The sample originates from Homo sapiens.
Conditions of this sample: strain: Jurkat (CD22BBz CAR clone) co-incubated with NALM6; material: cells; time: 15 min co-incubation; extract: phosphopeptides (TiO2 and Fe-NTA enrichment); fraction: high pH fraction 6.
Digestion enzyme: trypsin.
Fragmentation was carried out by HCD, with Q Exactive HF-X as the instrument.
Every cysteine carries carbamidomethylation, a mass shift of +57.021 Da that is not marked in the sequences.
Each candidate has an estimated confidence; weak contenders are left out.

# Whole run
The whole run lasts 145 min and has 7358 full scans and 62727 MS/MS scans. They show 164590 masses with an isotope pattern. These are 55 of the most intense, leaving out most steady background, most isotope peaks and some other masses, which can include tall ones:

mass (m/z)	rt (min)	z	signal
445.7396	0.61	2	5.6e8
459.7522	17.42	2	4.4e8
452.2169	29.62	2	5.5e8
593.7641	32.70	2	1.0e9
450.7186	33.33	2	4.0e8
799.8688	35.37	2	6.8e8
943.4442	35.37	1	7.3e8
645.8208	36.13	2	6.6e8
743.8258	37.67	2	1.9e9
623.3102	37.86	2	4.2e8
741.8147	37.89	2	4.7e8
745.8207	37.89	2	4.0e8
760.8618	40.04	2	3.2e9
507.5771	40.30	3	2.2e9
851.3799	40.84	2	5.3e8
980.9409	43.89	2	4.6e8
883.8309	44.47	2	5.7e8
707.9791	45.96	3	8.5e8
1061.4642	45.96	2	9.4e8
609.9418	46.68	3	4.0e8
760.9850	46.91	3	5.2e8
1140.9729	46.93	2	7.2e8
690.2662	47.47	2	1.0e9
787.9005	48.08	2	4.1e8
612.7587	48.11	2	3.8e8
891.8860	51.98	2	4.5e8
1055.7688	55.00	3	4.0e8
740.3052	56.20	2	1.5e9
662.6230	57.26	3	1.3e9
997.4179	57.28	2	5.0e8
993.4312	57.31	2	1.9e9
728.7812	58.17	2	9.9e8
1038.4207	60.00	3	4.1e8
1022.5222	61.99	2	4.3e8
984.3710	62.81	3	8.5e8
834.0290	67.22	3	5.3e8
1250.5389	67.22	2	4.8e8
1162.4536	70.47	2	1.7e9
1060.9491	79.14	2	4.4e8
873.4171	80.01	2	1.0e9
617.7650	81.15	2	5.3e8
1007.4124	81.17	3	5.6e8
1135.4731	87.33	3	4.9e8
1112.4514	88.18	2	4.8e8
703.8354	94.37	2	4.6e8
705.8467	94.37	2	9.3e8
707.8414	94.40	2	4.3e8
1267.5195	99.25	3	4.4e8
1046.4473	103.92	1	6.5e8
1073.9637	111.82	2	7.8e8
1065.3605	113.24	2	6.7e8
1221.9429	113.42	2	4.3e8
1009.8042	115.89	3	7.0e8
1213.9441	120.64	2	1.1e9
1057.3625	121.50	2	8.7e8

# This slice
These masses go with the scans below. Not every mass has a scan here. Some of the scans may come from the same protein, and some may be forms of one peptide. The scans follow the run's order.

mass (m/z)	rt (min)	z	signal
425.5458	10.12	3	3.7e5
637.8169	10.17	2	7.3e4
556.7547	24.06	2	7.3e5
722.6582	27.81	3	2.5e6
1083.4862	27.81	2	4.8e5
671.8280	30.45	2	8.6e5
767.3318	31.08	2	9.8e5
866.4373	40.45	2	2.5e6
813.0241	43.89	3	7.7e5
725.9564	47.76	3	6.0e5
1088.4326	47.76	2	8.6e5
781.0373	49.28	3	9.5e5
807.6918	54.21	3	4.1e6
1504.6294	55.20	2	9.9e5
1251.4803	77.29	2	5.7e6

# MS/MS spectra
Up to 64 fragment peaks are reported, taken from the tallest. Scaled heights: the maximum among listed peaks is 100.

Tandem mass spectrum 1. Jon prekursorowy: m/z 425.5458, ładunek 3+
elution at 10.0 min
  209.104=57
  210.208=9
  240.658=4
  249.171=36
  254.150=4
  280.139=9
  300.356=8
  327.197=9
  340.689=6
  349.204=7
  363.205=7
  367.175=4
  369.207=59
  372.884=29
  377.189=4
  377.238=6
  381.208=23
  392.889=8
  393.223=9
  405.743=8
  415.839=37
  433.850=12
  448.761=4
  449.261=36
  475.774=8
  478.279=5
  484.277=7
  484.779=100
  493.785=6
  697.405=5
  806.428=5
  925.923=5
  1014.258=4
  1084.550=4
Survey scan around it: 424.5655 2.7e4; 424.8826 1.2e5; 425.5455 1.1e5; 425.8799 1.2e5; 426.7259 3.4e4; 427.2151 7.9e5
Annotated peaks: 209.104 b2, 240.658 y4-NH3^2+, 249.171 y4^2+, 280.139 b3, 349.204 y6-H3PO4^2+, 367.175 b4, 392.889 precursor-H3PO4^3+, 393.223 precursor-H3PO4^3+ M+1, 405.743 y7-H3PO4^2+, 449.261 y8-H3PO4^2+, 484.779 y9-H3PO4^2+, 697.405 y6-H3PO4
Interpretation: AHASLMS(ph)PGR(+6)R(+6) (0.99)

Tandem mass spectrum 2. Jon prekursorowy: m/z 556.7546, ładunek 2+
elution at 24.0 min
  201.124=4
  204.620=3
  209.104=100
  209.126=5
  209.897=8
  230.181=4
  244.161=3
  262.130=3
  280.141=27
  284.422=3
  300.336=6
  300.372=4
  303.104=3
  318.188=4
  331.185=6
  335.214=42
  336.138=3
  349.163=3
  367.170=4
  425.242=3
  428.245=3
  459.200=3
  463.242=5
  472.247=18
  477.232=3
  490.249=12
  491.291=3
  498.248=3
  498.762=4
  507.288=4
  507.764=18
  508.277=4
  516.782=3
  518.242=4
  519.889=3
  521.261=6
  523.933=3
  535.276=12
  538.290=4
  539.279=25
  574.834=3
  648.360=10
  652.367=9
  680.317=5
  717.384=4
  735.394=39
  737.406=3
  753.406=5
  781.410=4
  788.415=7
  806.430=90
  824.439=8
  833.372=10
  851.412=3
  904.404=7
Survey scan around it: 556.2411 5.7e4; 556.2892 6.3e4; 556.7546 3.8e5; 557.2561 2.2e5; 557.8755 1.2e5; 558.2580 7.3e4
Relative to scan 1, the neutral mass is about 162.12 Da lighter. Recurring here: that scan's b2, b3 and b4.
Annotated peaks: 201.124 SL internal, 209.104 b2, 262.130 b3-H2O, 280.141 b3, 318.188 y3-NH3, 335.214 y3, 349.163 b4-H2O, 367.170 b4, 472.247 y9-H3PO4^2+, 507.764 precursor-H3PO4^2+, 535.276 y5-H3PO4, 648.360 y6-H3PO4, 680.317 b7-H3PO4, 735.394 y7-H3PO4, 806.430 y8-H3PO4, 833.372 y7, 904.404 y8
Interpretation: AHASLMS(ph)PGR(+6) (0.99)

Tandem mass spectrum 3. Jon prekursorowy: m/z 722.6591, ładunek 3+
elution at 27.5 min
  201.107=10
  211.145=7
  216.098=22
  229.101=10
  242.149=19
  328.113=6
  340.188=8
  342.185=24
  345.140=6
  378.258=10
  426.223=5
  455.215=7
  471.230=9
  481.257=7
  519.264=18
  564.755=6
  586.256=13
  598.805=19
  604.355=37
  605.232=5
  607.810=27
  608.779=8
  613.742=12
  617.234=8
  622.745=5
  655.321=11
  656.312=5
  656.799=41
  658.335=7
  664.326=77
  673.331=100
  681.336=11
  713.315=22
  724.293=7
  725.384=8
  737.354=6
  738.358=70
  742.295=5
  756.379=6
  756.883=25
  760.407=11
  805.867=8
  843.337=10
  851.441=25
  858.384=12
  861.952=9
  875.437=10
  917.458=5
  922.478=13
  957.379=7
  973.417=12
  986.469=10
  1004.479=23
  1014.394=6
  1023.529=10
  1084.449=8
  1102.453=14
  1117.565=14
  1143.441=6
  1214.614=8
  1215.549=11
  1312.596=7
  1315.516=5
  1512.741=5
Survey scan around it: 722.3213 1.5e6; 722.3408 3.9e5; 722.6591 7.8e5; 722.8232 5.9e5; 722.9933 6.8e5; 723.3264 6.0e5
Annotated peaks: 242.149 AIG internal, 426.223 y8^2+, 481.257 y4, 519.264 b5-H3PO4, 613.742 b11-H2O^2+, 617.234 b5, 622.745 b11^2+, 681.336 y6, 738.358 y7, 843.337 b7, 851.441 y8, 922.478 y9, 957.379 b8, 1014.394 b9, 1023.529 y10, 1143.441 b10, 1315.516 b12
Interpretation: TGR(+6)DT(ph)PENGETAIGAENSEK(+4) (0.85) / T(ph)GR(+6)DTPENGETAIGAENSEK(+4) (0.15)
These differ only in where the modification sits.

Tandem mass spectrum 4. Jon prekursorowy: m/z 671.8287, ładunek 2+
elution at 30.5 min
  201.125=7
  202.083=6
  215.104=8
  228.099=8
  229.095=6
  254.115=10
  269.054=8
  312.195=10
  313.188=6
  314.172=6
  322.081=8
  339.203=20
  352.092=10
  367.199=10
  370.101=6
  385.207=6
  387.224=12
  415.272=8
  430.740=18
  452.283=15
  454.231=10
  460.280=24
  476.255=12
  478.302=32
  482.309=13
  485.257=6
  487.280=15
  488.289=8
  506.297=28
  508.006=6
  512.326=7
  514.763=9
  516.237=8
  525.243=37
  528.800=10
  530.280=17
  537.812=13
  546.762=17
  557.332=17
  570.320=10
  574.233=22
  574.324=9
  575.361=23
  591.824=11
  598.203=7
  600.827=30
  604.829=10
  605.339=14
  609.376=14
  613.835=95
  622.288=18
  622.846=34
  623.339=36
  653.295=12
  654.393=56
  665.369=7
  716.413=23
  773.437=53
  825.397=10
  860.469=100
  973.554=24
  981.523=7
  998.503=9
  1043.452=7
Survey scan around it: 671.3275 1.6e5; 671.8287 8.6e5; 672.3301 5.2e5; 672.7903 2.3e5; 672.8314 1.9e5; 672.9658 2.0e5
Annotated peaks: 269.054 b2, 352.092 b3-H2O, 370.101 b3, 385.207 b4-H3PO4, 387.224 y7^2+, 430.740 y8^2+, 482.309 y4, 487.280 y9^2+, 528.800 y10-H2O^2+, 537.812 y10^2+, 622.846 precursor-H3PO4^2+, 716.413 y6, 773.437 y7, 860.469 y8, 973.554 y9
Interpretation: S(ph)TTLSGPHSTIR(+6) (0.60) / ST(ph)TLSGPHSTIR(+6) (0.20) / STT(ph)LSGPHSTIR(+6) (0.15)
These differ only in where the modification sits.

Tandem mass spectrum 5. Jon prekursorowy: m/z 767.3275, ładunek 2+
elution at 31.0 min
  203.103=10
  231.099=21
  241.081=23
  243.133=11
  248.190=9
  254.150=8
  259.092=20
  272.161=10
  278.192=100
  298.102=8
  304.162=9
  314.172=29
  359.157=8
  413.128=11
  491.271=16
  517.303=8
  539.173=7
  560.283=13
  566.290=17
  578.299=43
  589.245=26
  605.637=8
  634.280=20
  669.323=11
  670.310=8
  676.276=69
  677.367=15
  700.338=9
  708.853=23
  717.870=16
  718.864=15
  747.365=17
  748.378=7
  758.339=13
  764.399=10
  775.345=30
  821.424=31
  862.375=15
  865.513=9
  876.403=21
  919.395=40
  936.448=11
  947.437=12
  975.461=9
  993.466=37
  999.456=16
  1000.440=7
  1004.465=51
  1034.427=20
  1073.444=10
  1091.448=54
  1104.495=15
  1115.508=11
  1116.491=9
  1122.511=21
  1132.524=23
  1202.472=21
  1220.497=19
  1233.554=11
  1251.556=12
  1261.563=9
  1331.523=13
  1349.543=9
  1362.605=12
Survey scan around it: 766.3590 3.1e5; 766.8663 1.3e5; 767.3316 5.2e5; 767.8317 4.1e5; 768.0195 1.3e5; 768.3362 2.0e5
Annotated peaks: 231.099 EE-CO internal, 241.081 EE-H2O internal, 243.133 LE internal, 259.092 EE internal, 278.192 y2, 314.172 b3, 359.157 DGSV internal, 491.271 y5-H3PO4, 578.299 y6-H3PO4, 589.245 y5, 676.276 y6, 677.367 y7-H3PO4, 764.399 y8-H3PO4, 775.345 y7, 821.424 y9-H3PO4, 862.375 y8, 919.395 y9, 936.448 y10-H3PO4, 993.466 y11-H3PO4, 1034.427 y10, 1073.444 y11-H2O, 1091.448 y11, 1122.511 y12-H3PO4, 1202.472 y12-H2O, 1220.497 y12, 1251.556 y13-H3PO4, 1331.523 y13-H2O, 1349.543 y13
Interpretation: ALEEGDGSVSGSS(ph)PR(+6) (0.85)

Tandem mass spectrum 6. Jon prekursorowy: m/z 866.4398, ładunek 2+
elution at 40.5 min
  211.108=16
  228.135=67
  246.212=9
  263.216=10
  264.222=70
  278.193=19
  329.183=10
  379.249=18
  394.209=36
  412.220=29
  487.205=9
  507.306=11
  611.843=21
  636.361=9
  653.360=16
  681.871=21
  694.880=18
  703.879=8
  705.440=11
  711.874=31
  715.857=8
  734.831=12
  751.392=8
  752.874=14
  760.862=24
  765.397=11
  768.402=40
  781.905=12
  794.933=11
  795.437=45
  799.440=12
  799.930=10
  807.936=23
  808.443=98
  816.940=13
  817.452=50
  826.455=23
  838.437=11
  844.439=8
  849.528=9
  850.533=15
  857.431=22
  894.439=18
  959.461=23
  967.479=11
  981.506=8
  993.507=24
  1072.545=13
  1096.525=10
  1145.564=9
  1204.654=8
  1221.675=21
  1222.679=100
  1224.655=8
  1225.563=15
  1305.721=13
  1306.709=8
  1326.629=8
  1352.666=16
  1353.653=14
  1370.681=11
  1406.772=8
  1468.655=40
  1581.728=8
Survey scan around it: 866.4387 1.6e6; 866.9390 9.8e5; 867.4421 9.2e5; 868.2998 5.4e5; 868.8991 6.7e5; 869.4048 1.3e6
Annotated peaks: 211.108 b2-NH3, 228.135 b2, 246.212 y2-H2O, 264.222 y2, 329.183 b3, 379.249 y3, 412.220 b4-H3PO4, 487.205 VEEE internal, 507.306 y4, 611.843 y10^2+, 653.360 y11-H3PO4^2+, 703.879 y12-H3PO4^2+, 734.831 b12^2+, 752.874 y12^2+, 765.397 y6, 817.452 precursor-H3PO4^2+, 838.437 b7, 857.431 precursor-H2O^2+, 894.439 y7, 967.479 b8, 993.507 y8, 1096.525 b9, 1222.679 y10, 1225.563 b10, 1305.721 y11-H3PO4, 1370.681 b12-H3PO4, 1406.772 y12-H3PO4, 1468.655 b12, 1581.728 b13
Interpretation: VQTT(ph)PK(+4)VEEEQDLK(+4) (0.99)

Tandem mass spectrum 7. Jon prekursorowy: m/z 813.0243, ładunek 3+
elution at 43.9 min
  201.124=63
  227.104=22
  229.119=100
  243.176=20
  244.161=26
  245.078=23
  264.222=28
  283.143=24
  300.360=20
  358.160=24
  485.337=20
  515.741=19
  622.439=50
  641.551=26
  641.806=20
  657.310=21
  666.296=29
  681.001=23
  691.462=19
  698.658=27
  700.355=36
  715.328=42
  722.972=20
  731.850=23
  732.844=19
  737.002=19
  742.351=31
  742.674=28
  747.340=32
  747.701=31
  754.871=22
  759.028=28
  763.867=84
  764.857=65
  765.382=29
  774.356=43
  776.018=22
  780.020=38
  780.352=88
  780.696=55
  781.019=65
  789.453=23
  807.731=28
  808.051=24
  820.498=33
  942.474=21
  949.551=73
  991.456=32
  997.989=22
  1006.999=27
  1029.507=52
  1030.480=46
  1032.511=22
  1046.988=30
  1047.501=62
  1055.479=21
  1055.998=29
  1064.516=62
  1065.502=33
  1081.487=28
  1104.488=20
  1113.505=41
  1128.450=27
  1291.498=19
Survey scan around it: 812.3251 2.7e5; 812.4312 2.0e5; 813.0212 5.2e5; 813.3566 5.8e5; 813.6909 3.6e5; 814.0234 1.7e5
Annotated peaks: 201.124 a2, 229.119 b2, 264.222 y2, 358.160 b3, 622.439 y5, 691.462 y6-H3PO4, 780.352 precursor-H3PO4^3+, 820.498 y7-H3PO4, 949.551 y8-H3PO4, 991.456 y16-H3PO4^2+, 1029.507 y8-H2O, 1030.480 y8-NH3, 1055.998 y17-H3PO4^2+, 1113.505 y18-H3PO4^2+
Interpretation: IDENS(ph)DK(+4)EM(ox)EVEES(ph)PEK(+4)IK(+4) (0.90)

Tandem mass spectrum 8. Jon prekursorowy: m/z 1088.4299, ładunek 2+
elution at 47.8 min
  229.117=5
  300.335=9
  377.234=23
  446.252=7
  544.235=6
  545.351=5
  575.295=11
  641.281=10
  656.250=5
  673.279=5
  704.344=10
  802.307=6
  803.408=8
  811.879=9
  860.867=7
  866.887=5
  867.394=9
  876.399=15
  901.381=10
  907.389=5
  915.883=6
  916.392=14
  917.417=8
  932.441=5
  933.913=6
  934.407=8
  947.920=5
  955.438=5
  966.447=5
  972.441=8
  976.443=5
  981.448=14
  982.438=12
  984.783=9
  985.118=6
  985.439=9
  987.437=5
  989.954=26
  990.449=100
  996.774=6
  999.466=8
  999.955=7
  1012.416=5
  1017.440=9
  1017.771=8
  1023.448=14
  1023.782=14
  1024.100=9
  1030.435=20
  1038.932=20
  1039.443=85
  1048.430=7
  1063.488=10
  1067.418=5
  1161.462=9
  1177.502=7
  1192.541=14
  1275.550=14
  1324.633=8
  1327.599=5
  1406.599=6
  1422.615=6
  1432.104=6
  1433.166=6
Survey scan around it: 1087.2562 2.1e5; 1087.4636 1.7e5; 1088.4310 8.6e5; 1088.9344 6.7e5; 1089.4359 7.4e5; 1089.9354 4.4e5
Annotated peaks: 229.117 b2, 377.234 y3, 446.252 y4-H3PO4, 544.235 y4, 575.295 y5-H3PO4, 656.250 b6-H3PO4, 673.279 y5, 704.344 y6-H3PO4, 802.307 y6, 803.408 y7-H3PO4, 860.867 y14-H3PO4^2+, 901.381 y7, 917.417 b8-H3PO4, 932.441 y8-H3PO4, 1012.416 y8-H2O, 1030.435 y8, 1039.443 precursor-H3PO4^2+, 1063.488 y9-H3PO4, 1161.462 y9, 1177.502 b10-H3PO4, 1192.541 y10-H3PO4, 1324.633 y11-H3PO4, 1422.615 y11
Interpretation: IDENS(ph)DK(+4)EMEVEES(ph)PEK(+4) (0.99)

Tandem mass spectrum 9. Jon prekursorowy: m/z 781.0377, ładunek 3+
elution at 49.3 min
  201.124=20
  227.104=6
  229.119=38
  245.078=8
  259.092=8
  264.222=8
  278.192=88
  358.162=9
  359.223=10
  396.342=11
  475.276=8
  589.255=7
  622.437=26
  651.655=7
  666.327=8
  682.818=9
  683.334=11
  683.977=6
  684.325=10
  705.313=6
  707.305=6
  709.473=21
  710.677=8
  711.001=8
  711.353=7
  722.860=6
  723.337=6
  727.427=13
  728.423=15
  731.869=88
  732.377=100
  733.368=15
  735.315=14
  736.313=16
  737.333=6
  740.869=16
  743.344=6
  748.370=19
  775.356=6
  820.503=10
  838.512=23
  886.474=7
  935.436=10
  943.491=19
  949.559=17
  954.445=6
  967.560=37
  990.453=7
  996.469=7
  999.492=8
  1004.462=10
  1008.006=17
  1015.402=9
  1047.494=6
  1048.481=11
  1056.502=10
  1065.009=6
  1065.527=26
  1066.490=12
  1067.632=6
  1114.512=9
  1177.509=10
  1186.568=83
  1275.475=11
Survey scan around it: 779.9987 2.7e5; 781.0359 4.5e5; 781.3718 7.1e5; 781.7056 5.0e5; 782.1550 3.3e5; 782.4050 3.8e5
Relative to scan 7, the neutral mass is about 95.96 Da lighter. Recurring here: that scan's b2, b3, y2 and y5.
Annotated peaks: 201.124 a2, 229.119 b2, 264.222 y2, 358.162 b3, 359.223 PEK(+4) internal, 396.342 y3, 475.276 y8-H2O^2+, 589.255 b10-H3PO4^2+, 622.437 y5, 709.473 y6, 743.344 y18^3+, 748.370 precursor-H3PO4^3+, 775.356 precursor-NH3^3+, 820.503 y7-H2O, 838.512 y7, 886.474 y15-H3PO4^2+, 943.491 y16-H3PO4^2+, 949.559 y8-H2O, 967.560 y8, 990.453 b17-H3PO4^2+, 1008.006 y17-H3PO4^2+, 1015.402 b8, 1048.481 y17-NH3^2+, 1065.527 y18-H3PO4^2+, 1114.512 y18^2+, 1177.509 b10-H3PO4, 1275.475 b10
Interpretation: IDENS(ph)DK(+4)EMEVEESPEK(+4)IK(+4) (0.99)

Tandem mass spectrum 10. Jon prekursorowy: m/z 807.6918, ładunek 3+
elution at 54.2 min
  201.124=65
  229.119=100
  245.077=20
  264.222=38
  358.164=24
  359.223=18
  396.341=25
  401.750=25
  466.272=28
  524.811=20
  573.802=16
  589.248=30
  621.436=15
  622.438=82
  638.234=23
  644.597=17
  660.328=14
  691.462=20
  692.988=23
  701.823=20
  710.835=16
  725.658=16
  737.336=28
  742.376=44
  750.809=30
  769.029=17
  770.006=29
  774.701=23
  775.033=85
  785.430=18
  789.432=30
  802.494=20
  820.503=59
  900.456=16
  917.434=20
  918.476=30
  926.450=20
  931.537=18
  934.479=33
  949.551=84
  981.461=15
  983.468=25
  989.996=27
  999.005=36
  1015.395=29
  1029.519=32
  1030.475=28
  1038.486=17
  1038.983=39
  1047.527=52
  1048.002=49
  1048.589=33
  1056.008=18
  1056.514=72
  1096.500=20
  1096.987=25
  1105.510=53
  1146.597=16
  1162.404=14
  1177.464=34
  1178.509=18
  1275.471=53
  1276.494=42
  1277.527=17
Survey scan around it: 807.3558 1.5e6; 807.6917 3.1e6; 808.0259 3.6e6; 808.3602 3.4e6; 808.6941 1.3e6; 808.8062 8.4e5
Relative to scan 9, this peptide measures about 79.96 Da heavier. Recurring here: that scan's b2, b3, b8, b10, y2, y3 and y5. Shifted by that mass: that scan's y6 to 789.432, y7 to 918.476, y8 to 1047.527.
Annotated peaks: 201.124 a2, 229.119 b2, 245.077 DE internal, 264.222 y2, 358.164 b3, 359.223 PEK(+4) internal, 396.341 y3, 524.811 y9-H3PO4^2+, 573.802 y9^2+, 589.248 b10-H3PO4^2+, 622.438 y5, 638.234 b10^2+, 691.462 y6-H3PO4, 775.033 precursor-H3PO4^3+, 785.430 y13-H3PO4^2+, 789.432 y6, 820.503 y7-H3PO4, 900.456 y7-H2O, 918.476 y7, 926.450 y15-H3PO4^2+, 949.551 y8-H3PO4, 983.468 y16-H3PO4^2+, 1015.395 b8, 1029.519 y8-H2O, 1030.475 y8-NH3, 1047.527 y8, 1048.002 y17-H3PO4^2+, 1096.987 y17^2+, 1105.510 y18-H3PO4^2+, 1146.597 y9, 1275.471 b10
Interpretation: IDENS(ph)DK(+4)EMEVEES(ph)PEK(+4)IK(+4) (0.99)

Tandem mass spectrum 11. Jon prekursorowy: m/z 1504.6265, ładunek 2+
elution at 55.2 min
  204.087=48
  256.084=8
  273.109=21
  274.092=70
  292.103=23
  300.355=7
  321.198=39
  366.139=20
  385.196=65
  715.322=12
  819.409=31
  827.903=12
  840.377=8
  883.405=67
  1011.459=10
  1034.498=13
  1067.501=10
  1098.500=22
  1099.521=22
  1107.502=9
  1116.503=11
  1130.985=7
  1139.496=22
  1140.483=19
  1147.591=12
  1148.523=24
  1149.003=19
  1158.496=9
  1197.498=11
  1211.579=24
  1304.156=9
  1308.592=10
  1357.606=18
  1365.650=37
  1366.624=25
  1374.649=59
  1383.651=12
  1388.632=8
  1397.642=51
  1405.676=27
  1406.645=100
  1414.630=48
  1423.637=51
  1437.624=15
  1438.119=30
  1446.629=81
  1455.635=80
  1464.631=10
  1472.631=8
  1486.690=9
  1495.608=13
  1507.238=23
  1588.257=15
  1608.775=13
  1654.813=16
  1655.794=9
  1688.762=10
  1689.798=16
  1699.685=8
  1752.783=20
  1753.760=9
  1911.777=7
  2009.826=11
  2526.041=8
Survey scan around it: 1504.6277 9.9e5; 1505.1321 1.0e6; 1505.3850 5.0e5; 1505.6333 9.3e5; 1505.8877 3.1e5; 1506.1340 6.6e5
Annotated peaks: 321.198 y3-CH4SO, 385.196 y3, 715.322 y6, 819.409 y8-CH4SO, 827.903 y15-H3PO4^2+, 840.377 b9-H2O, 883.405 y8, 1011.459 y9, 1034.498 y10-CH4SO, 1098.500 y10, 1158.496 b13-H3PO4, 1197.498 y22^2+, 1211.579 y11, 1308.592 y12-H2O, 1455.635 precursor-H3PO4^2+, 1472.631 precursor-CH4SO^2+, 1495.608 precursor-H2O^2+, 1654.813 y15-H3PO4, 1699.685 b17-H3PO4, 1752.783 y15
Interpretation: ALEEGDGSVSGSS(ph)PR(+6)S(ph)DISQPASQDGM(ox)R(+6) (0.80)

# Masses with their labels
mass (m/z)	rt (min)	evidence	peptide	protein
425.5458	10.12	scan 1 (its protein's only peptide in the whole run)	AHASLMS(ph)PGR(+6)R(+6)	NPAT (rests on one peptide)
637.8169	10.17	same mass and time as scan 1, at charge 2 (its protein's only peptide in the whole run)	AHASLMS(ph)PGR(+6)R(+6)	NPAT (rests on one peptide)
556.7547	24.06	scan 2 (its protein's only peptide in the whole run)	AHASLMS(ph)PGR(+6)	NPAT (rests on one peptide)
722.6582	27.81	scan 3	TGR(+6)DT(ph)PENGETAIGAENSEK(+4) (site uncertain)	FNBP4
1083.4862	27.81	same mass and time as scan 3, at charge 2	TGR(+6)DT(ph)PENGETAIGAENSEK(+4) (site uncertain)	FNBP4
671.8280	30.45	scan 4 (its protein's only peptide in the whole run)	S(ph)TTLSGPHSTIR(+6) (site uncertain)	NPAT (rests on one peptide)
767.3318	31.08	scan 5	ALEEGDGSVSGSS(ph)PR(+6)	FNBP4
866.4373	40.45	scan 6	VQTT(ph)PK(+4)VEEEQDLK(+4)	FNBP4
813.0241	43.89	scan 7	IDENS(ph)DK(+4)EM(ox)EVEES(ph)PEK(+4)IK(+4)	FNBP4
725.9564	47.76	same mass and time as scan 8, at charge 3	IDENS(ph)DK(+4)EMEVEES(ph)PEK(+4)	FNBP4
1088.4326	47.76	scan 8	IDENS(ph)DK(+4)EMEVEES(ph)PEK(+4)	FNBP4
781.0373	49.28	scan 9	IDENS(ph)DK(+4)EMEVEESPEK(+4)IK(+4)	FNBP4
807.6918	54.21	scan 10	IDENS(ph)DK(+4)EMEVEES(ph)PEK(+4)IK(+4)	FNBP4
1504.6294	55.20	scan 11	ALEEGDGSVSGSS(ph)PR(+6)S(ph)DISQPASQDGM(ox)R(+6) (uncertain)	FNBP4, if the peptide is right
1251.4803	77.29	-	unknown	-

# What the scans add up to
- Scans 1, 2 and 4: 3 peptides of Protein NPAT (NPAT, Q14207). These scans cover residues 201-211 and 219-230 of its 1427 residues.
- Scans 3, 5, 6, 7, 8, 9 and 10: 5 peptides of Formin-binding protein 4 (FNBP4, Q8N3X1). These scans cover residues 420-434 and 475-527 of its 1017 residues. Scan 11 may belong here too.